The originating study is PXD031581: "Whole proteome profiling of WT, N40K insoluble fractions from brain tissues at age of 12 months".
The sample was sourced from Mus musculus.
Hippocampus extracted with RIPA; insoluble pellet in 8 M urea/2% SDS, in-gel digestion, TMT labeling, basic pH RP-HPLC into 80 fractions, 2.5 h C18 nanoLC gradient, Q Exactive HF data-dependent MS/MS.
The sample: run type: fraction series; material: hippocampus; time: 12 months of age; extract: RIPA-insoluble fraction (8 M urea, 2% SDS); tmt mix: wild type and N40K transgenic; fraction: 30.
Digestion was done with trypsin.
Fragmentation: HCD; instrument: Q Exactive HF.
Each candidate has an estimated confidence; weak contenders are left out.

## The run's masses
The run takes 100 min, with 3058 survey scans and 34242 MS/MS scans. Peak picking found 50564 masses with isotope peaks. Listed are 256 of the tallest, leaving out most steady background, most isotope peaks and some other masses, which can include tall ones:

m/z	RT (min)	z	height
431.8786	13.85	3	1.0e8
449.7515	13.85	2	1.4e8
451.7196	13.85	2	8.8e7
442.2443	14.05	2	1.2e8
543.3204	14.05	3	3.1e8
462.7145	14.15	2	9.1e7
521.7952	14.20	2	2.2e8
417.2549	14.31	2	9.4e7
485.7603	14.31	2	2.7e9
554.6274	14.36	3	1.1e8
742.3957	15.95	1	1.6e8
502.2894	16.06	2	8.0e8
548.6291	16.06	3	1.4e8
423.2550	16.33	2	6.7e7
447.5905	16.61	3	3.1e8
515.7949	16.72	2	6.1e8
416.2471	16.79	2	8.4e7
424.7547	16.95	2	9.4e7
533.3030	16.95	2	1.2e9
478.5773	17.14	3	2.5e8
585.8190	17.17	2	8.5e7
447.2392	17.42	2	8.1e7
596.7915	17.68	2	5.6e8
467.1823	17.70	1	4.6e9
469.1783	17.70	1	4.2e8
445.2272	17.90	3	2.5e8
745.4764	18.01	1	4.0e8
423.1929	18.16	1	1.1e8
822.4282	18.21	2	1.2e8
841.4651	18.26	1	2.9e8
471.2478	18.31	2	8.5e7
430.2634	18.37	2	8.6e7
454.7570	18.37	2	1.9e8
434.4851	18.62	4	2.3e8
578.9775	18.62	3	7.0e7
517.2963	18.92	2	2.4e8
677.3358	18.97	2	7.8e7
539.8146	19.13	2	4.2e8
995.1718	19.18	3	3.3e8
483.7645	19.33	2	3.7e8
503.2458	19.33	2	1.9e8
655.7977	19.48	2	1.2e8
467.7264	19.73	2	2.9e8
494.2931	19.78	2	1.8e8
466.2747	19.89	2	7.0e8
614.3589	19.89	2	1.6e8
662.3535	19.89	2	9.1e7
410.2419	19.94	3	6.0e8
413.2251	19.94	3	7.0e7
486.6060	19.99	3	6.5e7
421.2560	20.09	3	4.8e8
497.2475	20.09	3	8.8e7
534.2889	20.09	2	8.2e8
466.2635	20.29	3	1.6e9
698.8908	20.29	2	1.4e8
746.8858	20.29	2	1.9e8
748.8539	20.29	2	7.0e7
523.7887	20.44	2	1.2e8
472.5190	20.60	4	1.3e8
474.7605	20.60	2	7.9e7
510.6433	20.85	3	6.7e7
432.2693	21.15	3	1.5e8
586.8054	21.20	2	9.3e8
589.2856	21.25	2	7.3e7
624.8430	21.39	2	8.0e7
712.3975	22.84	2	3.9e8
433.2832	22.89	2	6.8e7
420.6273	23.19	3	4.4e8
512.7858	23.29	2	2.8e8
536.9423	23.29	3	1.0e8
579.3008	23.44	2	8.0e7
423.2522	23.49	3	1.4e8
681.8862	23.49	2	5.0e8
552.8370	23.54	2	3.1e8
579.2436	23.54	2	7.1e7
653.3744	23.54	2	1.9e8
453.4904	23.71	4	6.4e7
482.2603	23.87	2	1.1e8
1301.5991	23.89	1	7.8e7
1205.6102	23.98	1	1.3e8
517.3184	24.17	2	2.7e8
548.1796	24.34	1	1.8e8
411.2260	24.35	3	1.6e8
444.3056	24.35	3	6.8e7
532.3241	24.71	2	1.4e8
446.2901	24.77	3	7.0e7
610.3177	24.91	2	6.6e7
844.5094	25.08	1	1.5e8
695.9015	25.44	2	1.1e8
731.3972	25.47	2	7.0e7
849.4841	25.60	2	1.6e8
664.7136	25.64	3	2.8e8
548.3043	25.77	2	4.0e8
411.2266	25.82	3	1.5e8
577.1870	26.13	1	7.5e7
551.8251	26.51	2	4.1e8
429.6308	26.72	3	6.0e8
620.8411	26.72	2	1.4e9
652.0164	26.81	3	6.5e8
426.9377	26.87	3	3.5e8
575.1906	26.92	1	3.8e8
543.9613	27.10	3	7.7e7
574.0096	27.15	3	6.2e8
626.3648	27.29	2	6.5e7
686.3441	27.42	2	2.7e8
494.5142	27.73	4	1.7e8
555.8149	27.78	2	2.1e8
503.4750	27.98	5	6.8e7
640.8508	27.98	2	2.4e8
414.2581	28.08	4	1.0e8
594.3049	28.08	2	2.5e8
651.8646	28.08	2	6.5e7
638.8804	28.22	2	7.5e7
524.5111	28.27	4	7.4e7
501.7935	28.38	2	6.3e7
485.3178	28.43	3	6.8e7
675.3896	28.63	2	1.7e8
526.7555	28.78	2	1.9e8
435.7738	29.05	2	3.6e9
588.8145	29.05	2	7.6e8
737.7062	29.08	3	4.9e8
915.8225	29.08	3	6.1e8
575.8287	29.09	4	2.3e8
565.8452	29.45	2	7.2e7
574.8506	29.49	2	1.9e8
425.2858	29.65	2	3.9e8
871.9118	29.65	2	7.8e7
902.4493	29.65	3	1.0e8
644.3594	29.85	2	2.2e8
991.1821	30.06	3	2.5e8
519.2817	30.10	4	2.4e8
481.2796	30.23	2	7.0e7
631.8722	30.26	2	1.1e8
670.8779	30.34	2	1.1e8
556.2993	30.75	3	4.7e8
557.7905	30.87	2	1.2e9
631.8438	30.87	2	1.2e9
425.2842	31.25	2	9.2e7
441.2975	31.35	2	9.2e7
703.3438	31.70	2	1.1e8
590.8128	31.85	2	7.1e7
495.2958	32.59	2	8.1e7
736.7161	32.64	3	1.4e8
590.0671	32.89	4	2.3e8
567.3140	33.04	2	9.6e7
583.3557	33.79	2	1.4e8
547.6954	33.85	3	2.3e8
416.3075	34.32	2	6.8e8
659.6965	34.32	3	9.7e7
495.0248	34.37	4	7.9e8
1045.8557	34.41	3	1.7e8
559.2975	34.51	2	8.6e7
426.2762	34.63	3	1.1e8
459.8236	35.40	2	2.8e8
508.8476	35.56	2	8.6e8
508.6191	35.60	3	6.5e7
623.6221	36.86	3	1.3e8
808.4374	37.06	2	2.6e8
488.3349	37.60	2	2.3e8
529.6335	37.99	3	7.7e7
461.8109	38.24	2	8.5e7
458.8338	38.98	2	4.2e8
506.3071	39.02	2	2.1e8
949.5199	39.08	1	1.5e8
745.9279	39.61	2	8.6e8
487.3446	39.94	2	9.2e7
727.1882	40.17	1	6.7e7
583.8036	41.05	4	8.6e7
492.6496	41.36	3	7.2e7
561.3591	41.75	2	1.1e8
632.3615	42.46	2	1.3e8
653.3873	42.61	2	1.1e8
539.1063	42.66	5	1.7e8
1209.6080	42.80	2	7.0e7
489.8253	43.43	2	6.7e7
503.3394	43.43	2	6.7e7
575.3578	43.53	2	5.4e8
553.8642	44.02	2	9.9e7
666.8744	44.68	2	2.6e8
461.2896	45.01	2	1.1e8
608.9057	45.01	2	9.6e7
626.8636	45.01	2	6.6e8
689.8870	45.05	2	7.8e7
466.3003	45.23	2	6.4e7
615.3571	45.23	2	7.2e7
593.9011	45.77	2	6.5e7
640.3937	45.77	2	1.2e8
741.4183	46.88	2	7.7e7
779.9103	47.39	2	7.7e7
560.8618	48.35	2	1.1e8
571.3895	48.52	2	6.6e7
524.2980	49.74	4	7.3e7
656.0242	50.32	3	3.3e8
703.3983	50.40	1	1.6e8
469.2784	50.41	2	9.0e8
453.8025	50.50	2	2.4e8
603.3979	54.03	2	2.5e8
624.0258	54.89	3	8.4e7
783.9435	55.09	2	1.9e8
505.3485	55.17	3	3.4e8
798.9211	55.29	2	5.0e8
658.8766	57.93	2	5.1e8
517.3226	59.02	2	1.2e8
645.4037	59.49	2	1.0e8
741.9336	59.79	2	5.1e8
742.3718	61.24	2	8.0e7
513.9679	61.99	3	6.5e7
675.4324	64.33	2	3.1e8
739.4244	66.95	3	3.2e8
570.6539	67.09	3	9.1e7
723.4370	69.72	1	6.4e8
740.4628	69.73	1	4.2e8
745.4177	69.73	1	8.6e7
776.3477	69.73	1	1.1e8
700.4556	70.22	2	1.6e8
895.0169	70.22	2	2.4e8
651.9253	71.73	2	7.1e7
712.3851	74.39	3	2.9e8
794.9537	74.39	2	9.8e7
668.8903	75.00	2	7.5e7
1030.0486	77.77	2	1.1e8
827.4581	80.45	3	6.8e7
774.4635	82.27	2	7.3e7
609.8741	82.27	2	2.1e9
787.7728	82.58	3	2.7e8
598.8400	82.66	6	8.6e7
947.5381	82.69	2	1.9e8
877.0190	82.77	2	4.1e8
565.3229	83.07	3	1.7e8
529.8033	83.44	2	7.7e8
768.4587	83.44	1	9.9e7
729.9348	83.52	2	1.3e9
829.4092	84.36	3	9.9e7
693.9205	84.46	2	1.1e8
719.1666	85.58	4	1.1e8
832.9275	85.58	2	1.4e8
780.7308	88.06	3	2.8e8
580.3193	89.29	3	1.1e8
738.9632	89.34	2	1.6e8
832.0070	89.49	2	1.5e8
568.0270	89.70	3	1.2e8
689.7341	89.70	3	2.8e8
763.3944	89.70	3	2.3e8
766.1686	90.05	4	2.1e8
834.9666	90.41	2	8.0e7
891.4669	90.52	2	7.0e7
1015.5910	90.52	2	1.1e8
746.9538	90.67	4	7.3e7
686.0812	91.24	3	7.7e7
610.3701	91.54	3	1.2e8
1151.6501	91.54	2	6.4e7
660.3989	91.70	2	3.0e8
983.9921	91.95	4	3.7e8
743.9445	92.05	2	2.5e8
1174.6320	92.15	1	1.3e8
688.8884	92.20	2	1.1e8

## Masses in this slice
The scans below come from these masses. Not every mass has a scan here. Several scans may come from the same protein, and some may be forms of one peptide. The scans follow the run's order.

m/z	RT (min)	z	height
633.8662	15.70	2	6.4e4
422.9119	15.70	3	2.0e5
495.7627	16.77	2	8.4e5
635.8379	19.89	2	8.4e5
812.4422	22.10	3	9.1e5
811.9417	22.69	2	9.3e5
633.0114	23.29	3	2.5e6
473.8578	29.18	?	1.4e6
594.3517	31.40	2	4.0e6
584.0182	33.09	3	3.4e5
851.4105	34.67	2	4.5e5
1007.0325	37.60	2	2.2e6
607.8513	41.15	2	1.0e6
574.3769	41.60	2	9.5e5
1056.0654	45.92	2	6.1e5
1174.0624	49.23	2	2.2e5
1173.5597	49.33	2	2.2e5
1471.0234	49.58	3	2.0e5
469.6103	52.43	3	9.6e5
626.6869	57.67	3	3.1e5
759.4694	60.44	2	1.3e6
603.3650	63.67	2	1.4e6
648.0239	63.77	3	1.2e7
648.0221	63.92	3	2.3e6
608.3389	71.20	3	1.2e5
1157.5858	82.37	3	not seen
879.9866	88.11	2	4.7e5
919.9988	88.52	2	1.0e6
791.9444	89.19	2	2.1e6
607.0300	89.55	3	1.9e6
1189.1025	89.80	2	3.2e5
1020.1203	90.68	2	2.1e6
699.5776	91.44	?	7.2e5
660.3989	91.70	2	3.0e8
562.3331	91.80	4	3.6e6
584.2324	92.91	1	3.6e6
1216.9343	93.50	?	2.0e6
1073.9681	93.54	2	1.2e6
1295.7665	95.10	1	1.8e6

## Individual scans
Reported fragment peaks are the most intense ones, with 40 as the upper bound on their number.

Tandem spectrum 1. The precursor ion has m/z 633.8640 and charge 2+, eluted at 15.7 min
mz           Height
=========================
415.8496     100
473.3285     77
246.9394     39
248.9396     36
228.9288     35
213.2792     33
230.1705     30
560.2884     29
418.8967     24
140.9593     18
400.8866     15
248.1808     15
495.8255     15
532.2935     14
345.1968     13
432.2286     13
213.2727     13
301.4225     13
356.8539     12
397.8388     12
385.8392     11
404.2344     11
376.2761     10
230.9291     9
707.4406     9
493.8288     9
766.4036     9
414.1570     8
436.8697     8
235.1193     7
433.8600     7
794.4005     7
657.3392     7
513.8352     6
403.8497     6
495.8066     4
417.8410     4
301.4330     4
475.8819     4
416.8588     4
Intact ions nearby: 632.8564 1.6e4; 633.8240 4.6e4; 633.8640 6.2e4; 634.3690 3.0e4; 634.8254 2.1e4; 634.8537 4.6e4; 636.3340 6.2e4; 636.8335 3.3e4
Peak identities:
ion	m/z
y1	376.2761
y2	473.3285
y4	707.4406
b1	345.1968
b2	432.2286
b3	560.2884
b4	657.3392
b5	794.4005
a2	404.2344
a3	532.2935
a5	766.4036
cleaved tag	230.1705
Proposed peptide: (+229.16)-DSQPHPK(+229.16) (high)
Source protein: THUMP domain-containing protein 1 (Thumpd1, Q99J36)

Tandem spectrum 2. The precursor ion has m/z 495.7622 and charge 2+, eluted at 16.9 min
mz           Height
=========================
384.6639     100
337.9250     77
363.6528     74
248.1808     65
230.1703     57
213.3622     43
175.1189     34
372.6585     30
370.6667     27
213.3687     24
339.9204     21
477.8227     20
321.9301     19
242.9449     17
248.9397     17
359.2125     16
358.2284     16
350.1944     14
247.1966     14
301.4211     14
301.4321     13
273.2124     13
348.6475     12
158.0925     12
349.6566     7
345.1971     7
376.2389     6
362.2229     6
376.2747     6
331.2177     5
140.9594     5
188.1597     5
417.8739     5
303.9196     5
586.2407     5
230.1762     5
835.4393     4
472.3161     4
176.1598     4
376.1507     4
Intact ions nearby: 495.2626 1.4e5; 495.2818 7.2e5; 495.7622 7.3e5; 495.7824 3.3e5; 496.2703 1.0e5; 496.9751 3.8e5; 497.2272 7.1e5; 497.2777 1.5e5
Peak identities: none made
Proposed peptide: unknown

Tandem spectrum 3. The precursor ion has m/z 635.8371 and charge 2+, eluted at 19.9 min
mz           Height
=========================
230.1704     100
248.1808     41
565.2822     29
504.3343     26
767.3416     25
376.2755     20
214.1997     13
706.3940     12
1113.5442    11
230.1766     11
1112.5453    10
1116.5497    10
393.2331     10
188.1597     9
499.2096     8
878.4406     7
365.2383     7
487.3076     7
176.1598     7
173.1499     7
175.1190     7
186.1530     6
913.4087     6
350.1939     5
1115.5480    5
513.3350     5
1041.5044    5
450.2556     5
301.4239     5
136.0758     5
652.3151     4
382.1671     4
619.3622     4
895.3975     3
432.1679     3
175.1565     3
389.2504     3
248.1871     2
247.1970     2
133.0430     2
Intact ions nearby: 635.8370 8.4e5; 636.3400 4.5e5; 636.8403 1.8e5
Peak identities:
ion	m/z
y1	376.2755
y2	504.3343
y3	619.3622
y4	706.3940
y6	878.4406
b1	393.2331
b2	450.2556
b3	565.2822
b4	652.3151
b5	767.3416
b6	895.3975
y2-NH3	487.3076
a1	365.2383
imm(Y)	136.0758
cleaved tag	230.1704
Proposed peptide: (+229.16)-YGDSDQK(+229.16) (high)
Source protein: A kinase anchor protein 11 (Akap11, E9Q777)

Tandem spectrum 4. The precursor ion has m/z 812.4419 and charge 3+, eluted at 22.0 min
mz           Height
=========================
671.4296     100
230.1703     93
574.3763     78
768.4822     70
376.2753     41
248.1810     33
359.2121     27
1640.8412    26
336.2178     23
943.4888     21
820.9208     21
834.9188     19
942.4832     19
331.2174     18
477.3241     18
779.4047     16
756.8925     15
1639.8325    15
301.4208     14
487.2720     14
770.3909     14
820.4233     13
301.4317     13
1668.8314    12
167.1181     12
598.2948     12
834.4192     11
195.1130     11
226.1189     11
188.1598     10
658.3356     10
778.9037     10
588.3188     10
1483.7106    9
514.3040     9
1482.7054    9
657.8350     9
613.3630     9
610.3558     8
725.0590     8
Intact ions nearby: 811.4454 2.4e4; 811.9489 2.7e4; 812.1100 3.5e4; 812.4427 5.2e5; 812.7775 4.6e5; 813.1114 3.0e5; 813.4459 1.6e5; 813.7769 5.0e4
Peak identities:
ion	m/z
y1	376.2753
y2	477.3241
y3	574.3763
y4	671.4296
y4++	336.2178
y5	768.4822
b1	359.2121
b2	487.2720
b3	588.3188
b11++	657.8350
b13++	770.3909
b14++	834.4192
b6-NH3	942.4832
a1	331.2174
internal PP-CO	167.1181
internal PP	195.1130
internal PQ	226.1189
cleaved tag	230.1703
b11++ M+1	658.3356
b14++ M+1	834.9188
b6-NH3 M+1	943.4888
Proposed peptide: (+229.16)-EQTSQRPGGSGPQQPPPTK(+229.16) (high)
Source protein: Microtubule-associated serine/threonine-protein kinase 4 (Mast4, Q811L6)

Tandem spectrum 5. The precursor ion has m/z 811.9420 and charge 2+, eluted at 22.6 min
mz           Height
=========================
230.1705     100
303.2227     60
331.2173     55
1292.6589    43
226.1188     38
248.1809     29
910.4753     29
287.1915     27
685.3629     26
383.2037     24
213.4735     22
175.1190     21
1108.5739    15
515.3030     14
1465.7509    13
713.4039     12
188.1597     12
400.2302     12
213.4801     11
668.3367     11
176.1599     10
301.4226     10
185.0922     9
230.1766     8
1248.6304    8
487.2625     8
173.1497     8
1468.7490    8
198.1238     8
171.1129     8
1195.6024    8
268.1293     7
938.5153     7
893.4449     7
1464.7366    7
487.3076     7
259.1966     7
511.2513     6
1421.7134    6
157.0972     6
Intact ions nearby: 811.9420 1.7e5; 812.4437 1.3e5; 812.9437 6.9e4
Peak identities:
ion	m/z
y1	175.1190
y3	400.2302
y4	487.2625
y6	685.3629
y8	910.4753
y10	1108.5739
y11	1195.6024
y12	1292.6589
b1	331.2173
b3	515.3030
b5	713.4039
b7	938.5153
y3-NH3	383.2037
y6-NH3	668.3367
y8-NH3	893.4449
a1	303.2227
a3	487.3076
internal PS-CO	157.0972
internal PS	185.0922
internal PQ-CO	198.1238
internal PQ	226.1188
internal PQPTS	511.2513
cleaved tag	230.1705
Proposed peptide: (+229.16)-TPSPTPQPTSPQR (high)
Source protein: Microtubule-associated serine/threonine-protein kinase 4 (Mast4, Q811L6)

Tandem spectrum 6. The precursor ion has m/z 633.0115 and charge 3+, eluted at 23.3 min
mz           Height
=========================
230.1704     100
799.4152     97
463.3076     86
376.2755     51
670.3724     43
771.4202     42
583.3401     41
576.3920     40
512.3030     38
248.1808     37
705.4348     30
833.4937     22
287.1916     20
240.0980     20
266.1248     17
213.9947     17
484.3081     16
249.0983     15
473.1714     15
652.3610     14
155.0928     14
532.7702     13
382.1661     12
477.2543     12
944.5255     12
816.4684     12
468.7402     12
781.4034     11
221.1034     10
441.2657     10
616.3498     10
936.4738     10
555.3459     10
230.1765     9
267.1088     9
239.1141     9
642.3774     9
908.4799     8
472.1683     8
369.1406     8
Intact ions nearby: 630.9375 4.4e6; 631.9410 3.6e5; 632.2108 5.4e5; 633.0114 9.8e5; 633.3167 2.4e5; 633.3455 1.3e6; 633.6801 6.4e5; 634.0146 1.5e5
Peak identities:
ion	m/z
y1	376.2755
y2	463.3076
y3	576.3920
y4	705.4348
y5	833.4937
b1	287.1916
b3	441.2657
b4	512.3030
b5	583.3401
b6	670.3724
b7	799.4152
b8	936.4738
b8++	468.7402
b9++	532.7702
y5-NH3	816.4684
y6-NH3	944.5255
b6-H2O	652.3610
b7-H2O	781.4034
a4	484.3081
a5	555.3459
a6	642.3774
a7	771.4202
a8	908.4799
internal EH-CO	239.1141
internal EH-H2O	249.0983
internal HQ	266.1248
internal EH	267.1088
cleaved tag	230.1704
Proposed peptide: (+229.16)-GPGAASEHQQEISK(+229.16) (high)
Source protein: Serine/threonine-protein kinase MRCK beta (Cdc42bpb, Q7TT50)

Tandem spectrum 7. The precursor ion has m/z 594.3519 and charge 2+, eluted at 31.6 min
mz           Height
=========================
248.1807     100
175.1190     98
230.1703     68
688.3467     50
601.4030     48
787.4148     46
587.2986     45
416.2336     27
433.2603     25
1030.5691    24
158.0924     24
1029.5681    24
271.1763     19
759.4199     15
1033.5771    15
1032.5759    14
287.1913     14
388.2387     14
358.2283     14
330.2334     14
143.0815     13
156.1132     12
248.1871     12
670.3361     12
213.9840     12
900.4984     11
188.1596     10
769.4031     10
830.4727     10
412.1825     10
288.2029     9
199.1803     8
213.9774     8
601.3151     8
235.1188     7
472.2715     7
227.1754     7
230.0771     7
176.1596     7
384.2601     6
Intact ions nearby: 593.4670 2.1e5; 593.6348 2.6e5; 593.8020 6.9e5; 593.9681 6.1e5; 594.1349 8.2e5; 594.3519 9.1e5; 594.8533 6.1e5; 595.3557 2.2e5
Peak identities:
ion	m/z
y1	175.1190
y2	288.2029
y5	601.4030
y7	830.4727
b1	358.2283
b2	472.2715
b3	587.2986
b4	688.3467
b5	787.4148
b6	900.4984
y1-NH3	158.0924
y2-NH3	271.1763
y3-NH3	384.2601
b4-H2O	670.3361
b5-H2O	769.4031
a1	330.2334
a5	759.4199
internal IL-CO	199.1803
internal IL	227.1754
internal ND	230.0771
cleaved tag	230.1703
Proposed peptide: (+229.16)-QNDTVILR (high)
Source protein: E3 ubiquitin-protein ligase TRIM37 (Trim37, Q6PCX9)

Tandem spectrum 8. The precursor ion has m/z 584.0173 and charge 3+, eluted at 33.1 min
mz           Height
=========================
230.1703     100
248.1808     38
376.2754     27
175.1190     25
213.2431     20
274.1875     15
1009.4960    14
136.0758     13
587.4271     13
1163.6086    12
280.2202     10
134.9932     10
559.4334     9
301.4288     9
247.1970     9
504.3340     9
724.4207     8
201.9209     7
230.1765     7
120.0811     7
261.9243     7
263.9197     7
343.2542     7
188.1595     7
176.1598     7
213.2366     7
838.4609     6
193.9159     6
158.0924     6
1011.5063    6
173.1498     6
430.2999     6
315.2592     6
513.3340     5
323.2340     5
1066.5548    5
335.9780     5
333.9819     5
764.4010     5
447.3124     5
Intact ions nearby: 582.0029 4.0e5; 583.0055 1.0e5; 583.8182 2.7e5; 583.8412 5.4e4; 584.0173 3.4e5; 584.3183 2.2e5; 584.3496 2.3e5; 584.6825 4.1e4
Peak identities:
ion	m/z
y1	376.2754
y2	504.3340
y4	724.4207
y5	838.4609
y7	1066.5548
y8	1163.6086
b1	587.4271
a1	559.4334
imm(Y)	136.0758
cleaved tag	230.1703
Proposed peptide: (+229.16)-K(+229.16)PPMNGYQK(+229.16) (high)
Source protein: Nucleolar transcription factor 1 (Ubtf, P25976)

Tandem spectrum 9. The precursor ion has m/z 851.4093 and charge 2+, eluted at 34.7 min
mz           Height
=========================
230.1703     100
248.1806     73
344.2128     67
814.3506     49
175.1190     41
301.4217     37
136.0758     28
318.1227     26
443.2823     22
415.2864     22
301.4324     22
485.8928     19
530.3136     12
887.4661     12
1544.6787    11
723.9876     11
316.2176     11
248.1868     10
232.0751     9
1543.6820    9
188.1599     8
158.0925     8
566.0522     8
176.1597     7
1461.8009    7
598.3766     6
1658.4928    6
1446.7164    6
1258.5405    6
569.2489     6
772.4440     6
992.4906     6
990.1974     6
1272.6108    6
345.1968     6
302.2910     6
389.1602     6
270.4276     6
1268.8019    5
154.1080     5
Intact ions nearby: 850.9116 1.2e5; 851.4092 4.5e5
Peak identities:
ion	m/z
y1	175.1190
y4	569.2489
y7	814.3506
y11	1258.5405
b1	344.2128
b2	443.2823
b3	530.3136
b5	772.4440
b6	887.4661
y1-NH3	158.0925
y2-NH3	318.1227
y3-NH3	389.1602
a1	316.2176
a2	415.2864
internal AC(+57.02)	232.0751
imm(Y)	136.0758
cleaved tag	230.1703
Proposed peptide: (+229.16)-NVSLEDSGTYAC(+57.02)R with an M+1 precursor (high)
Source protein: Vascular endothelial growth factor receptor 1 (Flt1, P35969)

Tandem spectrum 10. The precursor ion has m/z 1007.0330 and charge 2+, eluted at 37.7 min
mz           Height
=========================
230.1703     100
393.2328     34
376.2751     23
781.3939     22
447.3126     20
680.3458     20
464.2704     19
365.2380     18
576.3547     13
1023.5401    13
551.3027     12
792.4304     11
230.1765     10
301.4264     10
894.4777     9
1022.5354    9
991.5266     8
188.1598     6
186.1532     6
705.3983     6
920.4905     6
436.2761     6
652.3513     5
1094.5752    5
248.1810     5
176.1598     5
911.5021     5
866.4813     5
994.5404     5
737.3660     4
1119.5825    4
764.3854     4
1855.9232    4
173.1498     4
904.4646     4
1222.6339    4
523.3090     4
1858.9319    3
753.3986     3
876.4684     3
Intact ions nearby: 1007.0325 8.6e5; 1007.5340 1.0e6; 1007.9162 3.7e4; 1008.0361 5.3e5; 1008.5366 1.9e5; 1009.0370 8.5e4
Peak identities:
ion	m/z
y1	376.2751
y2	447.3126
y3	576.3547
y4	705.3983
y5	792.4304
y6	920.4905
y7	991.5266
y8	1119.5825
b1	393.2328
b2	464.2704
b3	551.3027
b4	680.3458
b5	781.3939
b6	894.4777
b7	1022.5354
b6-H2O	876.4684
a1	365.2380
a2	436.2761
a3	523.3090
a4	652.3513
a5	753.3986
a6	866.4813
a7	994.5404
cleaved tag	230.1703
Proposed peptide: (+229.16)-YASETLQAQSEEAK(+229.16) (high)
Source protein: Pre-mRNA-splicing factor ISY1 homolog (Isy1, Q69ZQ2)

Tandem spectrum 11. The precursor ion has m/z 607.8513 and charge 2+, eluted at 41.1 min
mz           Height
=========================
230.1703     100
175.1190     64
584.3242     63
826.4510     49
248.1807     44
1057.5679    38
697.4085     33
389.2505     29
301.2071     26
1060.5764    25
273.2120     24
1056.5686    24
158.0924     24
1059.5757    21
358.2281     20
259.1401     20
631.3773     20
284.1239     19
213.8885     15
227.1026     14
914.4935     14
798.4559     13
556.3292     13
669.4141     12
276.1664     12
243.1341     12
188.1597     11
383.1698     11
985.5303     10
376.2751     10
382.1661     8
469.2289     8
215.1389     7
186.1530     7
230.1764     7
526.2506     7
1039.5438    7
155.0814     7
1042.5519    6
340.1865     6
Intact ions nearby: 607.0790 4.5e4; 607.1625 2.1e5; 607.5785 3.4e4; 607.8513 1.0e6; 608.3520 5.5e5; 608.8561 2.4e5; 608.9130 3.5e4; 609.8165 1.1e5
Peak identities:
ion	m/z
y1	175.1190
y2	276.1664
y3	389.2505
y5	631.3773
y8	914.4935
b1	301.2071
b2	358.2281
b4	584.3242
b5	697.4085
b6	826.4510
y1-NH3	158.0924
y2-NH3	259.1401
a1	273.2120
a4	556.3292
a5	669.4141
a6	798.4559
internal GP	155.0814
internal LT	215.1389
internal PE	227.1026
internal EL	243.1341
internal GPE	284.1239
internal PEL	340.1865
internal PELE	469.2289
cleaved tag	230.1703
Proposed peptide: (+229.16)-AGPELELTR (high)
Source protein: Conserved oligomeric Golgi complex subunit 7 (Cog7, Q3UM29)

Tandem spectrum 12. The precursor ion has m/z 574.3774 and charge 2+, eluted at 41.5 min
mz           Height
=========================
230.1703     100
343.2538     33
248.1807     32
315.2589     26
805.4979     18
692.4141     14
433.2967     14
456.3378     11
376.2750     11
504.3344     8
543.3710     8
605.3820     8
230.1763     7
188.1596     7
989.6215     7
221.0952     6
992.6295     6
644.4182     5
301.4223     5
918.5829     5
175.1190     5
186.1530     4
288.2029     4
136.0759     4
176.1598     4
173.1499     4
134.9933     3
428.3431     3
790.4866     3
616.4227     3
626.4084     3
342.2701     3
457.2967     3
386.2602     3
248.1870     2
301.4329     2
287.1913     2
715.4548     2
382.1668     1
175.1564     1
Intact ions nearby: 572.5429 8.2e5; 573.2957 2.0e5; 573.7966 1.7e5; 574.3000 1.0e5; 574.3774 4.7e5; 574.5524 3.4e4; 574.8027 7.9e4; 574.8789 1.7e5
Peak identities:
ion	m/z
y1	376.2750
y2	433.2967
y3	504.3344
y4	605.3820
y5	692.4141
y6	805.4979
b1	343.2538
b2	456.3378
b3	543.3710
b4	644.4182
b5	715.4548
b4-H2O	626.4084
a1	315.2589
a2	428.3431
a4	616.4227
cleaved tag	230.1703
Proposed peptide: (+229.16)-ILSTAGK(+229.16) (high)
Source protein: Conserved oligomeric Golgi complex subunit 7 (Cog7, Q3UM29)

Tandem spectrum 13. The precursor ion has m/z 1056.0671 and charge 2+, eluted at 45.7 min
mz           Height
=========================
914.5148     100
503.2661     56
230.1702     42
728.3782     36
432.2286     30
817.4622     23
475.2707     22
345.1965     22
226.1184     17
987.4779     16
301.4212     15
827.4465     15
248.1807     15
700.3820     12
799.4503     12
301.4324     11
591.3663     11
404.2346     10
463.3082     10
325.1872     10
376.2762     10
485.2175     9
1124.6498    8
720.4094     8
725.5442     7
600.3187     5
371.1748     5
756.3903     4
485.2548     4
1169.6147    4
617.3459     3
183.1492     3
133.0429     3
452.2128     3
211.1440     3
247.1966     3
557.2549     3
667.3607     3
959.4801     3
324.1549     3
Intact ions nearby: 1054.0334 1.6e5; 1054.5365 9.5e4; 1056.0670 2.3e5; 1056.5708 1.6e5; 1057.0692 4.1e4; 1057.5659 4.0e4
Peak identities:
ion	m/z
y1	376.2762
y2	463.3082
y3	591.3663
y4	720.4094
y5	817.4622
y6	914.5148
y8	1124.6498
b1	345.1965
b2	432.2286
b3	503.2661
b4	600.3187
b5	728.3782
b6	827.4465
b7	987.4779
y5-H2O	799.4503
b3-H2O	485.2548
a2	404.2346
a3	475.2707
a5	700.3820
a7	959.4801
internal PI-CO	183.1492
internal PI	211.1440
internal PQ	226.1184
internal PPE	324.1549
internal PQV	325.1872
internal C(+57.02)PI	371.1748
internal PPEQ	452.2128
internal PQVC(+57.02)	485.2175
imm(C(cam))	133.0429
cleaved tag	230.1702
Proposed peptide: (+229.16)-DSAPQVC(+57.02)PIPPEQSK(+229.16) (high)
Source protein: Serine/threonine-protein kinase MRCK beta (Cdc42bpb, Q7TT50)

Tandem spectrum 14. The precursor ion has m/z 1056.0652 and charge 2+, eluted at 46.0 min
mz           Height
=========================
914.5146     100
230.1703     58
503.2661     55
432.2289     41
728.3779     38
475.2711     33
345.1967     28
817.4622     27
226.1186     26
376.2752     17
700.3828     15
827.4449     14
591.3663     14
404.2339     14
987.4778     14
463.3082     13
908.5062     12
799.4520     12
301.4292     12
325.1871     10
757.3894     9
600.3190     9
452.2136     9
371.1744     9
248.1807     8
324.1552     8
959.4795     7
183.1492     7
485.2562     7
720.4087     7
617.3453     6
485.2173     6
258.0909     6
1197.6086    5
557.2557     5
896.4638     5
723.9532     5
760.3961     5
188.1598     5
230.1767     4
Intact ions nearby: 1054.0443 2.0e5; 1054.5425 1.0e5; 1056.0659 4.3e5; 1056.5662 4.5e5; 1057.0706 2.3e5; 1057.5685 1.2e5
Same precursor as scan 13 and at about the same time. The peaks in common include scan 13's b6, b7, y1, y2, y3, y4, y5 and y6.
Peak identities:
ion	m/z
y1	376.2752
y2	463.3082
y3	591.3663
y4	720.4087
y5	817.4622
y6	914.5146
b1	345.1967
b2	432.2289
b3	503.2661
b4	600.3190
b5	728.3779
b6	827.4449
b7	987.4778
b9	1197.6086
y5-H2O	799.4520
b3-H2O	485.2562
a2	404.2339
a3	475.2711
a5	700.3828
a7	959.4795
internal PQ	226.1186
internal C(+57.02)P	258.0909
internal PPE	324.1552
internal PQV	325.1871
internal C(+57.02)PI	371.1744
internal PPEQ	452.2136
internal PQVC(+57.02)	485.2173
cleaved tag	230.1703
Proposed peptide: (+229.16)-DSAPQVC(+57.02)PIPPEQSK(+229.16) (high)
Source protein: Serine/threonine-protein kinase MRCK beta (Cdc42bpb, Q7TT50)

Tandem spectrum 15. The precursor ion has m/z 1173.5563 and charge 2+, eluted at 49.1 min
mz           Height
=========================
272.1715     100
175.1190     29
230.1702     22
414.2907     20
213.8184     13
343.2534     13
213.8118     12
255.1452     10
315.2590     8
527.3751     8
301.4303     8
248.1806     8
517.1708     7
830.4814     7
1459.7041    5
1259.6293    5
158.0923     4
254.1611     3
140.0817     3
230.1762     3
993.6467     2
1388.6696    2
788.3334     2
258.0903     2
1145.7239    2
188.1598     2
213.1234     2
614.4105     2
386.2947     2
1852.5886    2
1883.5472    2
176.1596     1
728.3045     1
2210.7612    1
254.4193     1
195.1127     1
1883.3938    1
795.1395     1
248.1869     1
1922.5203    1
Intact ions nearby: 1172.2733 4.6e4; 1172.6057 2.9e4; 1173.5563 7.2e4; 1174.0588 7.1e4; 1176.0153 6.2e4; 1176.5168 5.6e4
Peak identities:
ion	m/z
y1	175.1190
y2	272.1715
y7	788.3334
b1	343.2534
b2	414.2907
b3	527.3751
b4	614.4105
b6	830.4814
b10	1259.6293
b11	1388.6696
b12	1459.7041
y1-NH3	158.0923
y2-H2O	254.1611
y2-NH3	255.1452
a1	315.2590
a2	386.2947
internal PC(+57.02)	258.0903
internal PC(+57.02)SGD	517.1708
cleaved tag	230.1702
Proposed peptide: (+229.16)-LAISTDGEQDEAVPC(+57.02)SGDPR (high)
Source protein: Microtubule-associated serine/threonine-protein kinase 4 (Mast4, Q811L6)

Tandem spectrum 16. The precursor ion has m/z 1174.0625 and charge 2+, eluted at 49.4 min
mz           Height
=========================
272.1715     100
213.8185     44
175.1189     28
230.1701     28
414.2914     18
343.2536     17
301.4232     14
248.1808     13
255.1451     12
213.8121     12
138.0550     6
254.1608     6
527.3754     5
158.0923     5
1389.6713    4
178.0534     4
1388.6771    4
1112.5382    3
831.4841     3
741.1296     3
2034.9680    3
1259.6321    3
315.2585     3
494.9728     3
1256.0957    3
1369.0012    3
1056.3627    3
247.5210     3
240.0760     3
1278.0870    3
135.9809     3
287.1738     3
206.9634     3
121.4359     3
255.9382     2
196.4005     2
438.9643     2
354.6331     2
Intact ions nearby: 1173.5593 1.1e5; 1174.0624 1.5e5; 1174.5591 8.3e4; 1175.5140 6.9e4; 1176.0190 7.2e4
Peak identities:
ion	m/z
y1	175.1189
y2	272.1715
b1	343.2536
b2	414.2914
b3	527.3754
b10	1259.6321
b11	1388.6771
y1-NH3	158.0923
y2-H2O	254.1608
y2-NH3	255.1451
a1	315.2585
cleaved tag	230.1701
b11 M+1	1389.6713
Proposed peptide: (+229.16)-LAISTDGEQDEAVPC(+57.02)SGDPR with an M+1 precursor (fairly high)
Source protein: Microtubule-associated serine/threonine-protein kinase 4 (Mast4, Q811L6)

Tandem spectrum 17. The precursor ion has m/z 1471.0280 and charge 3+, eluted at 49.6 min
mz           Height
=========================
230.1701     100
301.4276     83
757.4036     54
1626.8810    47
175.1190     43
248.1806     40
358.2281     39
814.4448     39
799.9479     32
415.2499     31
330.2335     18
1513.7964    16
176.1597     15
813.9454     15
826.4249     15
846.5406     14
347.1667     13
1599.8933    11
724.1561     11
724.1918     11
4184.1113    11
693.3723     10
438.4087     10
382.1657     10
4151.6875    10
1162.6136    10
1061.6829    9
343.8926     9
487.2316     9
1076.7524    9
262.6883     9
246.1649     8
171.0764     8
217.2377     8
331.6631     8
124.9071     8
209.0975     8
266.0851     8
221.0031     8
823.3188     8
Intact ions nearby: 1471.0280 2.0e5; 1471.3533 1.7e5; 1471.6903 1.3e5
Peak identities: none made
Proposed peptide: no reliable match

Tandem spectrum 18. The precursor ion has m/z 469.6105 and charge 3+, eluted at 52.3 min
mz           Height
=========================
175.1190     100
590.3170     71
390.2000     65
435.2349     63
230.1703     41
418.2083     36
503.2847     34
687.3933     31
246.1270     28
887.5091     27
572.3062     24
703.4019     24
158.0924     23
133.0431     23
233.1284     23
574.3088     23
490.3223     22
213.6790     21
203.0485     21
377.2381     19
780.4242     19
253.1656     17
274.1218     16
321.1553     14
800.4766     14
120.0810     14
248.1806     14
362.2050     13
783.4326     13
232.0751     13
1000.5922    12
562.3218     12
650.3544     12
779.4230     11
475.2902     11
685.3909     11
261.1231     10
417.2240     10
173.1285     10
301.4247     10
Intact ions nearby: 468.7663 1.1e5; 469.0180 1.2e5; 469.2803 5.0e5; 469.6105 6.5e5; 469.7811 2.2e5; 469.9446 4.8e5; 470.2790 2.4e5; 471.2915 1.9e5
Peak identities:
ion	m/z
y1	175.1190
y3	435.2349
b1	390.2000
b2	503.2847
b3	590.3170
b4	703.4019
y1-NH3	158.0924
y2-NH3	321.1553
y3-H2O	417.2240
y3-NH3	418.2083
y4-NH3	574.3088
y5-NH3	687.3933
y6-NH3	800.4766
y7-NH3	887.5091
y8-NH3	1000.5922
b3-H2O	572.3062
b4-H2O	685.3909
a1	362.2050
a2	475.2902
a3	562.3218
internal PY-CO	233.1284
internal PY	261.1231
imm(C(cam))	133.0431
cleaved tag	230.1703
Proposed peptide: (+229.16)-C(+57.02)LSLLRPYR (high)
Source protein: KIF-binding protein (Kifbp, Q6ZPU9)

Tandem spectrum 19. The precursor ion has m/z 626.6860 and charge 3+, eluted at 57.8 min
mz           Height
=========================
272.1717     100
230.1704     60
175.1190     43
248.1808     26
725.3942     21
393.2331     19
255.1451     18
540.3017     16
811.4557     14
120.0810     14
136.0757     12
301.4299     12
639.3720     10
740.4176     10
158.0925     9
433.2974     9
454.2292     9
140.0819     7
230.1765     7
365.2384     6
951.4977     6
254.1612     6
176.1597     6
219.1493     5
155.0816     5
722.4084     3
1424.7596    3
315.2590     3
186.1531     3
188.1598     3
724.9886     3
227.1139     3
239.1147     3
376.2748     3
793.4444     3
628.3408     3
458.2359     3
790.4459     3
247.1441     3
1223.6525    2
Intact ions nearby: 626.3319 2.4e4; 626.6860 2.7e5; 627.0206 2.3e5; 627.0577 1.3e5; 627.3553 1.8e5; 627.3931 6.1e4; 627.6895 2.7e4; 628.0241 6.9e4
Peak identities:
ion	m/z
y1	175.1190
y2	272.1717
y4	458.2359
y6	628.3408
y7	725.3942
b1	393.2331
b2	540.3017
b3	639.3720
b4	740.4176
b5	811.4557
y1-NH3	158.0925
y2-H2O	254.1612
y2-NH3	255.1451
y9-NH3	951.4977
b4-H2O	722.4084
b5-H2O	793.4444
a1	365.2384
internal PG	155.0816
internal FV-CO	219.1493
internal FV	247.1441
internal PGLGE	454.2292
imm(F)	120.0810
imm(Y)	136.0757
cleaved tag	230.1704
Proposed peptide: (+229.16)-YFVTAVSRPGLGEPR (high)
Source protein: H-2 class I histocompatibility antigen, K-B alpha chain (H2-K1, P01901)

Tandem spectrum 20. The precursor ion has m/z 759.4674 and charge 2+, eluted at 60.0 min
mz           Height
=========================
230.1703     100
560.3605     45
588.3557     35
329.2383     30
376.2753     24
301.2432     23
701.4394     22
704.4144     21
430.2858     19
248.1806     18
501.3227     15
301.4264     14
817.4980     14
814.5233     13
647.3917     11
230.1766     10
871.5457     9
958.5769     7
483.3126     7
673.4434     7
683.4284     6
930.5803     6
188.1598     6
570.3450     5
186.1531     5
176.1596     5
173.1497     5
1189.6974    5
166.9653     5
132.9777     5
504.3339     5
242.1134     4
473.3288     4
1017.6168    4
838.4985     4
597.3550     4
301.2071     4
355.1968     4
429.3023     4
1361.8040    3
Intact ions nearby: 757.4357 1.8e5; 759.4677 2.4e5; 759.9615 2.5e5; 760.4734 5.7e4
Peak identities:
ion	m/z
y1	376.2753
y3	560.3605
y4	647.3917
y5	704.4144
y6	817.4980
y7	930.5803
y8	1017.6168
y10	1189.6974
b1	329.2383
b2	430.2858
b3	501.3227
b4	588.3557
b5	701.4394
b6	814.5233
b7	871.5457
b8	958.5769
b3-H2O	483.3126
b4-H2O	570.3450
b5-H2O	683.4284
a1	301.2432
a3	473.3288
a5	673.4434
internal GSP	242.1134
internal LGSP	355.1968
cleaved tag	230.1703
Proposed peptide: (+229.16)-VTASLLGSPSK(+229.16) (high)
Source protein: Serine/threonine-protein kinase MRCK beta (Cdc42bpb, Q7TT50)

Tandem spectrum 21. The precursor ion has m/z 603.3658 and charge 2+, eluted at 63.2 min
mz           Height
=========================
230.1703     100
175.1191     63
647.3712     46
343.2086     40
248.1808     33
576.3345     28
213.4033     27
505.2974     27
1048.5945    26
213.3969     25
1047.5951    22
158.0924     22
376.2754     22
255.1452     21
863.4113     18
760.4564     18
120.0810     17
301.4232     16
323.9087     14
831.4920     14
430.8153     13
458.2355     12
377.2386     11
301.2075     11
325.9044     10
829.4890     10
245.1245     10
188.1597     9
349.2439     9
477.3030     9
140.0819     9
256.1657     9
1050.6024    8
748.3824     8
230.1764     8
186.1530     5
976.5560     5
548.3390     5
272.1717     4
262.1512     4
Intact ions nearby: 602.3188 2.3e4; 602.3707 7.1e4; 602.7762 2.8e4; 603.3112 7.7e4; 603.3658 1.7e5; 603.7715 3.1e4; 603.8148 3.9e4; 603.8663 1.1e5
Peak identities:
ion	m/z
y1	175.1191
y2	262.1512
y8	829.4890
b1	377.2386
b2	505.2974
b3	576.3345
b4	647.3712
b5	760.4564
b6	831.4920
y1-NH3	158.0924
y2-NH3	245.1245
a1	349.2439
a2	477.3030
a3	548.3390
internal AAL	256.1657
imm(F)	120.0810
cleaved tag	230.1703
Proposed peptide: (+229.16)-FQAALALSR (high)
Source protein: KIF-binding protein (Kifbp, Q6ZPU9)

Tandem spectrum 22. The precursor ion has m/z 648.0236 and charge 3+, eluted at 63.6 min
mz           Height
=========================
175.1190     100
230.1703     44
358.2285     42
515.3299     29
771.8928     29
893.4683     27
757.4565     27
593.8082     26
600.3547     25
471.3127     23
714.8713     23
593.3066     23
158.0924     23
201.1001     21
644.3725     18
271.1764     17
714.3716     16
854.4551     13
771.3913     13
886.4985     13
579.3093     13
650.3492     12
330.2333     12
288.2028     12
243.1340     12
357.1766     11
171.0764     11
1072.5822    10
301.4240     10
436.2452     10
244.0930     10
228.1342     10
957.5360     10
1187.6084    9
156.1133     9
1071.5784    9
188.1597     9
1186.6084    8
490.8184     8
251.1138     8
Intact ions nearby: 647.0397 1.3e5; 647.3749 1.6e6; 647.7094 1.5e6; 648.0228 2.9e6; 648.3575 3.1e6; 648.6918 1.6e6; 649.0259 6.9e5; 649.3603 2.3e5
Peak identities:
ion	m/z
y1	175.1190
y2	288.2028
y4	515.3299
y5	644.3725
y6	757.4565
y7	886.4985
y8	957.5360
y9	1071.5784
y10	1186.6084
y10++	593.8082
b1	358.2285
b2	471.3127
b3	600.3547
b5++	436.2452
b8++	593.3066
b10++	714.3716
b11++	771.3913
y1-NH3	158.0924
y2-NH3	271.1764
b5-NH3	854.4551
a1	330.2333
internal NL	228.1342
internal LE	243.1340
internal EN	244.0930
internal LEN	357.1766
cleaved tag	230.1703
b10++ M+1	714.8713
y9 M+1	1072.5822
y10 M+1	1187.6084
Proposed peptide: (+229.16)-QLERDNAELENLIR (high)

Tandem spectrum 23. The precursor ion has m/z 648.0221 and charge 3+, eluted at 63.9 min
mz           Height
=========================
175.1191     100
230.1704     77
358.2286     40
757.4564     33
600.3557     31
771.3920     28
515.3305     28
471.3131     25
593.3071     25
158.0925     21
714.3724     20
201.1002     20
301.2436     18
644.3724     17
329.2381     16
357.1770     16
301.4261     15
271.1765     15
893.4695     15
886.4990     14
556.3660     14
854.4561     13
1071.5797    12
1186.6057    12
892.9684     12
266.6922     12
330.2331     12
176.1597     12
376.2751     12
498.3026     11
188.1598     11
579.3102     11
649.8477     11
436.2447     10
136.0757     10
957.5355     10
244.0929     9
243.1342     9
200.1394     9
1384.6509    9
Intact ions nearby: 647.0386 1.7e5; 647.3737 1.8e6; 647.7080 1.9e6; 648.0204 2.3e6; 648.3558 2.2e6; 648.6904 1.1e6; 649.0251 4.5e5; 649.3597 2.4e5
Same precursor as scan 22 and at about the same time. Recurring here: that scan's y1, y4, y5, y6, y7, y8, y9 and y10.
Peak identities:
ion	m/z
y1	175.1191
y4	515.3305
y5	644.3724
y6	757.4564
y7	886.4990
y8	957.5355
y9	1071.5797
y10	1186.6057
b1	358.2286
b2	471.3131
b3	600.3557
b5++	436.2447
b8++	593.3071
b9++	649.8477
b10++	714.3724
b11++	771.3920
y1-NH3	158.0925
y2-NH3	271.1765
y4-NH3	498.3026
b5-NH3	854.4561
a1	330.2331
internal LE	243.1342
internal EN	244.0929
internal LEN	357.1770
cleaved tag	230.1704
Proposed peptide: (+229.16)-QLERDNAELENLIR (high)

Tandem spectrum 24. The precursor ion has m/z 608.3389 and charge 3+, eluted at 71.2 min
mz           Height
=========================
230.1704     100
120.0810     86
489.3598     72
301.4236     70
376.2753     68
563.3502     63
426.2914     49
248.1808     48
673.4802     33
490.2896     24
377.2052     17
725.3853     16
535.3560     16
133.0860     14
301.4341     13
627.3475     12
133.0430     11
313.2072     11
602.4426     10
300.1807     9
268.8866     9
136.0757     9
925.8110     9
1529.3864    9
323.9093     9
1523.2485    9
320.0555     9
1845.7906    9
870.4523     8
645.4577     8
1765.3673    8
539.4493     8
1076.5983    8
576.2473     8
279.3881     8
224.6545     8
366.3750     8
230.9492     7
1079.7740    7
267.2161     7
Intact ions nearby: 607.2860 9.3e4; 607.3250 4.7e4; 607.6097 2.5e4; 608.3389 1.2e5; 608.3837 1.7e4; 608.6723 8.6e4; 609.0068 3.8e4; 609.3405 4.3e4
Peak identities:
ion	m/z
y1	376.2753
y2	489.3598
y3	602.4426
y4	673.4802
b1	377.2052
b2	490.2896
b3	627.3475
b2-CH4SO	426.2914
b3-CH4SO	563.3502
b5-CH4SO	870.4523
imm(F)	120.0810
imm(C(cam))	133.0430
cleaved tag	230.1704
Proposed peptide: (+229.16)-M(+15.99)IHFC(+57.02)SEALLK(+229.16) (high)
Source protein: E3 ubiquitin-protein ligase HECTD1 (Hectd1, Q69ZR2)

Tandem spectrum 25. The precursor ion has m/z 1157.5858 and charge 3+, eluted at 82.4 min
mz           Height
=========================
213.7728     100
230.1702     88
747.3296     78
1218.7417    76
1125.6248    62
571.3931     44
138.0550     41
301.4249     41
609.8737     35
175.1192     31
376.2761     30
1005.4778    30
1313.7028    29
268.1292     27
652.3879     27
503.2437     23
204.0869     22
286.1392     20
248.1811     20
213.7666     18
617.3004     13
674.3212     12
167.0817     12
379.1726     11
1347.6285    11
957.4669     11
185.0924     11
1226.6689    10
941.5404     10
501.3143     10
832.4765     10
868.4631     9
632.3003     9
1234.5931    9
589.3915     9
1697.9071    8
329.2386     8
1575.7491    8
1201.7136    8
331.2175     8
Peak identities:
ion	m/z
y1	175.1192
y5	571.3931
y9	941.5404
y11	1125.6248
y12	1226.6689
y13	1313.7028
y17	1697.9071
b7	1005.4778
b7++	503.2437
b9++	617.3004
b11	1347.6285
b11++	674.3212
b13	1575.7491
internal IN(+0.98)G	286.1392
cleaved tag	230.1702
Proposed peptide: (+229.16)-RDTSSNDIN(+0.98)GGVEPTPSTVSTPSPSADLLGLR (fairly high)
Source protein: AP-2 complex subunit alpha-1 (Ap2a1, P17426)

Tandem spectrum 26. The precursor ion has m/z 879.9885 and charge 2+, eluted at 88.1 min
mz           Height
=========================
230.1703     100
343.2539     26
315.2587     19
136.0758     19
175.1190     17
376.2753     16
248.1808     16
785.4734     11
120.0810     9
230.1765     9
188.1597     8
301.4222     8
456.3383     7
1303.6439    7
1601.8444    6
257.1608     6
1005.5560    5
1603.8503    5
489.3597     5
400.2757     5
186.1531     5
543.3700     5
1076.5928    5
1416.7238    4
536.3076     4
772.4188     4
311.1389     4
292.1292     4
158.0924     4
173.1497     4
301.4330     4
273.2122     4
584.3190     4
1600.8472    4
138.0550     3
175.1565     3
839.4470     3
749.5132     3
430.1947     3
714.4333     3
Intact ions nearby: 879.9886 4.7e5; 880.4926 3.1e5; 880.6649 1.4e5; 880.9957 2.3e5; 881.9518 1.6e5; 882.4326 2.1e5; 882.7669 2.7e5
Peak identities:
ion	m/z
y1	175.1190
y4	584.3190
y12	1303.6439
y13	1416.7238
b1	343.2539
b2	456.3383
b3	543.3700
b5	714.4333
b6	785.4734
b8	1005.5560
b9	1076.5928
y1-NH3	158.0924
y2-NH3	257.1608
a1	315.2587
internal GAY	292.1292
imm(F)	120.0810
imm(Y)	136.0758
cleaved tag	230.1703
Proposed peptide: (+229.16)-LISNGAYGAVYFVR (high)
Source protein: Microtubule-associated serine/threonine-protein kinase 4 (Mast4, Q811L6)

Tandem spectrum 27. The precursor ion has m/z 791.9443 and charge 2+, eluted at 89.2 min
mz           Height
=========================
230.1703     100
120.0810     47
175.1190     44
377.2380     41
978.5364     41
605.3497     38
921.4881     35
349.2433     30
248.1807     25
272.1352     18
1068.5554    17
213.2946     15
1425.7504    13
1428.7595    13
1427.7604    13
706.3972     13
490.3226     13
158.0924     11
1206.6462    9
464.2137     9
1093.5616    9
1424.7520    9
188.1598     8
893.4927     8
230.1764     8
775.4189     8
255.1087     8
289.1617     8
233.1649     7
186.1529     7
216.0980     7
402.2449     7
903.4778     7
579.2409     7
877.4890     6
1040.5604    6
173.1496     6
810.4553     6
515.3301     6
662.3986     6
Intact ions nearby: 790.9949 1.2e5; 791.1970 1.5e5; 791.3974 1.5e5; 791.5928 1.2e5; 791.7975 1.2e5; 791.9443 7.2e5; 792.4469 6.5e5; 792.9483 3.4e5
Peak identities:
ion	m/z
y1	175.1190
y2	289.1617
y3	402.2449
y4	515.3301
y5	662.3986
y7	877.4890
y8	978.5364
y9	1093.5616
y10	1206.6462
b1	377.2380
b2	490.3226
b3	605.3497
b4	706.3972
b6	921.4881
b7	1068.5554
y1-NH3	158.0924
y2-NH3	272.1352
b5-H2O	775.4189
b6-H2O	903.4778
a1	349.2433
a6	893.4927
a7	1040.5604
internal SQ	216.0980
internal TSQF	464.2137
imm(F)	120.0810
cleaved tag	230.1703
Proposed peptide: (+229.16)-FIDTSQFILNR (high)
Source protein: Mitochondrial import inner membrane translocase subunit Tim8 A (Timm8a1, Q9WVA2) (or a close relative)

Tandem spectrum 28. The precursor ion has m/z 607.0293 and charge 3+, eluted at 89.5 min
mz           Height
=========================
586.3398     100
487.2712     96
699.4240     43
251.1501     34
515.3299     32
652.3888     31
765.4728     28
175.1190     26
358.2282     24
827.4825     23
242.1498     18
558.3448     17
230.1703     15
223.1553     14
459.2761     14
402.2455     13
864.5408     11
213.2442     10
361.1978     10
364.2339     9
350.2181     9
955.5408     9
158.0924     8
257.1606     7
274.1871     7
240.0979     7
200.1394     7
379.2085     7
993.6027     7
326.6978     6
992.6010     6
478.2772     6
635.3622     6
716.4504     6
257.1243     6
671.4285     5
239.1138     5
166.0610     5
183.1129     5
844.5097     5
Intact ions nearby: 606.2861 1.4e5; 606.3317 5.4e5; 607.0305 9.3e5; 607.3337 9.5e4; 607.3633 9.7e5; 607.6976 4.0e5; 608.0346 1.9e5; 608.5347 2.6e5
Peak identities:
ion	m/z
y1	175.1190
y2	274.1871
y3	402.2455
y4	515.3299
y5	652.3888
y5++	326.6978
y6	765.4728
y7	864.5408
y8	992.6010
b1	358.2282
b2	487.2712
b3	586.3398
b4	699.4240
b5	827.4825
b6	955.5408
y1-NH3	158.0924
y2-NH3	257.1606
y5-NH3	635.3622
a2	459.2761
a3	558.3448
a4	671.4285
internal LH-CO	223.1553
internal LQ	242.1498
internal LH	251.1501
internal QQ	257.1243
internal VLH	350.2181
internal LHL	364.2339
internal HLQ	379.2085
internal QVLH	478.2772
cleaved tag	230.1703
y8 M+1	993.6027
Proposed peptide: (+229.16)-QEVLQQVLHLQVR (high)
Source protein: Sterile alpha motif domain-containing protein 10 (Samd10, Q7TST3)

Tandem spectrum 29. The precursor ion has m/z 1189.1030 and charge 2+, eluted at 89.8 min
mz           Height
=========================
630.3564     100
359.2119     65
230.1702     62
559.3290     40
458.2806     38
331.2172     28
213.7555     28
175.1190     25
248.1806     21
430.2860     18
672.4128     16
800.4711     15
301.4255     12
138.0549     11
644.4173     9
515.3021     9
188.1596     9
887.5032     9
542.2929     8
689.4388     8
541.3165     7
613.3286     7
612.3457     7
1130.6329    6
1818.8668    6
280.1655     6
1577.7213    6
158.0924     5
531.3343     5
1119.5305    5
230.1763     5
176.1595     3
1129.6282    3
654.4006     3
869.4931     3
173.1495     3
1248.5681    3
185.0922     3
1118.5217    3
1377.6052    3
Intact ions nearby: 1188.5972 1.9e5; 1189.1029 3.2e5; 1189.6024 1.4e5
Peak identities:
ion	m/z
y1	175.1190
y6	630.3564
y10	1118.5217
b1	359.2119
b2	458.2806
b3	559.3290
b4	672.4128
b5	800.4711
b6	887.5032
b8	1129.6282
y1-NH3	158.0924
y5-NH3	542.2929
y6-H2O	612.3457
y6-NH3	613.3286
b3-H2O	541.3165
b4-H2O	654.4006
b6-H2O	869.4931
a1	331.2172
a2	430.2860
a3	531.3343
a4	644.4173
internal PS	185.0922
cleaved tag	230.1702
y10 M+1	1119.5305
b8 M+1	1130.6329
Proposed peptide: (+229.16)-EVTLQSLEENVC(+57.02)DAPSLSR with an M+1 precursor (low) / (+229.16)-EVTLQSLEEN(+0.98)VC(+57.02)DAPSLSR (very low)
Either deamidation, or the instrument picked a heavier isotope.
Source protein: Microtubule-associated serine/threonine-protein kinase 4 (Mast4, Q811L6), if the peptide is right

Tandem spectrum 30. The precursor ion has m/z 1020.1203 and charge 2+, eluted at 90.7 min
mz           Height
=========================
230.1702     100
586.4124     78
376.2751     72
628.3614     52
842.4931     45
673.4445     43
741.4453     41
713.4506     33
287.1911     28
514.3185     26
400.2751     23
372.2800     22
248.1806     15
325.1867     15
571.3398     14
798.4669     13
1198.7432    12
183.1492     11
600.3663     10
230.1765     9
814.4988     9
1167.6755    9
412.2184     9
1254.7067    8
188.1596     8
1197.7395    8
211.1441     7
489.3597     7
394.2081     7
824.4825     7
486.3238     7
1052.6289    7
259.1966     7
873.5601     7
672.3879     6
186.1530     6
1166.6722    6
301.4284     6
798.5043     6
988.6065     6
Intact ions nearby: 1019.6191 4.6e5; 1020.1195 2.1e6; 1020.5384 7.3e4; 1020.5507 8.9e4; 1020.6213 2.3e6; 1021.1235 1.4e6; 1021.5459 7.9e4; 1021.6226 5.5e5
Peak identities:
ion	m/z
y1	376.2751
y2	489.3597
y3	586.4124
y4	673.4445
y6	873.5601
y9	1197.7395
b1	287.1911
b2	400.2751
b3	514.3185
b4	571.3398
b5	628.3614
b6	741.4453
b7	842.4931
b9	1052.6289
b10	1166.6722
b7-H2O	824.4825
a1	259.1966
a2	372.2800
a3	486.3238
a5	600.3663
a6	713.4506
a7	814.4988
internal PL-CO	183.1492
internal PL	211.1441
internal PLN	325.1867
internal PLNS	412.2184
cleaved tag	230.1702
Proposed peptide: (+229.16)-GLNGGITPLNSISPLK(+229.16) (high)
Source protein: Cytoplasmic polyadenylation element-binding protein 4 (Cpeb4, Q7TN98)

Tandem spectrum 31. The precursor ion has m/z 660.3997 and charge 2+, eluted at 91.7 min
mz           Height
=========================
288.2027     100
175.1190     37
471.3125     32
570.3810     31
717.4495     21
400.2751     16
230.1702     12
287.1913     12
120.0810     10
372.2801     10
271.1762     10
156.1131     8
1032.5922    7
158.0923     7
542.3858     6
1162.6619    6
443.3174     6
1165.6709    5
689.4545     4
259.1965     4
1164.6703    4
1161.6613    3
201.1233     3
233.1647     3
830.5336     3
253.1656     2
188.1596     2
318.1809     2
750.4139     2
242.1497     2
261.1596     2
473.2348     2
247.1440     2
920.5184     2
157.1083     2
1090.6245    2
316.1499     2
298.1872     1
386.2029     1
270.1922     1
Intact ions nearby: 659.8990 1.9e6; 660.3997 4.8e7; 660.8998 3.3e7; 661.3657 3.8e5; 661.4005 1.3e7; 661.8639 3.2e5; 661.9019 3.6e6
Peak identities:
ion	m/z
y1	175.1190
y2	288.2027
y6	750.4139
y8	920.5184
b1	287.1913
b2	400.2751
b3	471.3125
b4	570.3810
b5	717.4495
b6	830.5336
b8	1032.5922
y1-H2O	157.1083
y1-NH3	158.0923
y2-H2O	270.1922
y2-NH3	271.1762
y3-NH3	386.2029
y4-NH3	473.2348
a1	259.1965
a2	372.2801
a3	443.3174
a4	542.3858
a5	689.4545
internal IS	201.1233
internal FI-CO	233.1647
internal VF	247.1440
internal FI	261.1596
internal ISD	316.1499
internal AVF	318.1809
imm(F)	120.0810
cleaved tag	230.1702
Proposed peptide: (+229.16)-GLAVFISDIR (high)
Source protein: AP-2 complex subunit alpha-1 (Ap2a1, P17426) (or a close relative)

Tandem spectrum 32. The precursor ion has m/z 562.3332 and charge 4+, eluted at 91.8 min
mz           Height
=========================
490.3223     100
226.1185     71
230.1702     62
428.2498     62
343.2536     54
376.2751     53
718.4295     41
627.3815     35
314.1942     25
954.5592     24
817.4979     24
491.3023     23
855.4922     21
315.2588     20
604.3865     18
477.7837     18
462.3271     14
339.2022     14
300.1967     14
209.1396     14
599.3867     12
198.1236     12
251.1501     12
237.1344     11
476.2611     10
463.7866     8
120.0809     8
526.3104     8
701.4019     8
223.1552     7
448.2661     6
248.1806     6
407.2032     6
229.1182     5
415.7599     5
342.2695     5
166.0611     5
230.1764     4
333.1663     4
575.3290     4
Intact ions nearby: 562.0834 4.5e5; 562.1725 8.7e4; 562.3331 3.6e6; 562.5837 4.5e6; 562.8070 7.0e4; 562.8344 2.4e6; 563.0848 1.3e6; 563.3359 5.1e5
Peak identities:
ion	m/z
y1	376.2751
y2	491.3023
y3	604.3865
y4	718.4295
y5	817.4979
b1	343.2536
b2	490.3223
b3	627.3815
b3++	314.1942
b5	855.4922
b5++	428.2498
b6	954.5592
b6++	477.7837
b7++	526.3104
y4-NH3	701.4019
a1	315.2588
a2	462.3271
a3	599.3867
internal PQ-CO	198.1236
internal HV-CO	209.1396
internal HL-CO	223.1552
internal PQ	226.1185
internal LD	229.1182
internal HV	237.1344
internal HL	251.1501
internal PQI	339.2022
internal PQIH	476.2611
internal PQIHV	575.3290
imm(F)	120.0809
cleaved tag	230.1702
Proposed peptide: (+229.16)-IFHLDVPQIHVNLDK(+229.16) (high)
Source protein: A kinase anchor protein 11 (Akap11, E9Q777)

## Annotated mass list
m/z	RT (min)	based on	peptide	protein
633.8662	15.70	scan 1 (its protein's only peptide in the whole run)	(+229.16)-DSQPHPK(+229.16)	Thumpd1 (rests on one peptide)
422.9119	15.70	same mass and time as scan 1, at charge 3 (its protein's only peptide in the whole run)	(+229.16)-DSQPHPK(+229.16)	Thumpd1 (rests on one peptide)
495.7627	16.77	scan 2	unassigned	-
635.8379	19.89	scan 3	(+229.16)-YGDSDQK(+229.16)	Akap11
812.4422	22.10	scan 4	(+229.16)-EQTSQRPGGSGPQQPPPTK(+229.16)	Mast4
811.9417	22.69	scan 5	(+229.16)-TPSPTPQPTSPQR	Mast4
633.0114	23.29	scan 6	(+229.16)-GPGAASEHQQEISK(+229.16)	Cdc42bpb
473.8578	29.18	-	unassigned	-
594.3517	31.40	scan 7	(+229.16)-QNDTVILR	Trim37
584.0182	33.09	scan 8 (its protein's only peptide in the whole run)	(+229.16)-K(+229.16)PPMNGYQK(+229.16)	Ubtf (rests on one peptide)
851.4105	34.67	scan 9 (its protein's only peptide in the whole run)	(+229.16)-NVSLEDSGTYAC(+57.02)R with an M+1 precursor	Flt1 (rests on one peptide)
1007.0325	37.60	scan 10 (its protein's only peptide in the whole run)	(+229.16)-YASETLQAQSEEAK(+229.16)	Isy1 (rests on one peptide)
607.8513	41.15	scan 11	(+229.16)-AGPELELTR	Cog7
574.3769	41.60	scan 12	(+229.16)-ILSTAGK(+229.16)	Cog7
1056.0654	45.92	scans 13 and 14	(+229.16)-DSAPQVC(+57.02)PIPPEQSK(+229.16)	Cdc42bpb
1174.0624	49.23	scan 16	(+229.16)-LAISTDGEQDEAVPC(+57.02)SGDPR with an M+1 precursor	Mast4
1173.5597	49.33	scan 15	(+229.16)-LAISTDGEQDEAVPC(+57.02)SGDPR	Mast4
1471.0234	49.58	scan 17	unassigned	-
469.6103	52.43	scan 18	(+229.16)-C(+57.02)LSLLRPYR	Kifbp
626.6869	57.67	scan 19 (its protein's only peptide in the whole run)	(+229.16)-YFVTAVSRPGLGEPR	H2-K1 (rests on one peptide)
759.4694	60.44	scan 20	(+229.16)-VTASLLGSPSK(+229.16)	Cdc42bpb
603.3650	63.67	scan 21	(+229.16)-FQAALALSR	Kifbp
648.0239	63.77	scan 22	(+229.16)-QLERDNAELENLIR	-
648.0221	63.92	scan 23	(+229.16)-QLERDNAELENLIR	-
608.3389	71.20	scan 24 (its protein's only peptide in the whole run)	(+229.16)-M(+15.99)IHFC(+57.02)SEALLK(+229.16)	Hectd1 (rests on one peptide)
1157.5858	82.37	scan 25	(+229.16)-RDTSSNDIN(+0.98)GGVEPTPSTVSTPSPSADLLGLR	Ap2a1
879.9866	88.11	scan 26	(+229.16)-LISNGAYGAVYFVR	Mast4
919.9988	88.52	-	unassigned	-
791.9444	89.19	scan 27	(+229.16)-FIDTSQFILNR	Timm8a1 (or a close relative)
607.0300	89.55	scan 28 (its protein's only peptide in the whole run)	(+229.16)-QEVLQQVLHLQVR	Samd10 (rests on one peptide)
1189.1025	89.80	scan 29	(+229.16)-EVTLQSLEENVC(+57.02)DAPSLSR with an M+1 precursor (uncertain)	Mast4, if the peptide is right
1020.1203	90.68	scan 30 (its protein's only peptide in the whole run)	(+229.16)-GLNGGITPLNSISPLK(+229.16)	Cpeb4 (rests on one peptide)
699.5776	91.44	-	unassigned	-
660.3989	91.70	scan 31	(+229.16)-GLAVFISDIR	Ap2a1 (or a close relative)
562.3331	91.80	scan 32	(+229.16)-IFHLDVPQIHVNLDK(+229.16)	Akap11
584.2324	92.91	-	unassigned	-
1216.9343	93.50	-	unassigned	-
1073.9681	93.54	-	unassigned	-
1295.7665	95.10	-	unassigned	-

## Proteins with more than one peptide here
- Scans 3 and 32: 2 peptides of A kinase anchor protein 11 (Akap11, E9Q777). These scans cover residues 526-532 and 1615-1629 of its 1894 residues.
- Scans 4, 5, 15, 16 and 26: 4 peptides of Microtubule-associated serine/threonine-protein kinase 4 (Mast4, Q811L6). These scans cover residues 573-586, 977-996, 1380-1392 and 2113-2131 of its 2618 residues. Scan 29 may belong here too.
- Scans 6, 13, 14 and 20: 3 peptides of Serine/threonine-protein kinase MRCK beta (Cdc42bpb, Q7TT50). These scans cover residues 672-685, 1070-1084 and 1179-1189 of its 1713 residues.
- Scans 11 and 12: 2 peptides of Conserved oligomeric Golgi complex subunit 7 (Cog7, Q3UM29). These scans cover residues 305-313 and 493-499 of its 770 residues.
- Scans 18 and 21: 2 peptides of KIF-binding protein (Kifbp, Q6ZPU9). These scans cover residues 13-21 and 117-125 of its 617 residues.
- Scans 25 and 31: 2 peptides of AP-2 complex subunit alpha-1 (Ap2a1, P17426). These scans cover residues 12-21 and 633-664 of its 977 residues. 1 of the peptides could also come from a close relative.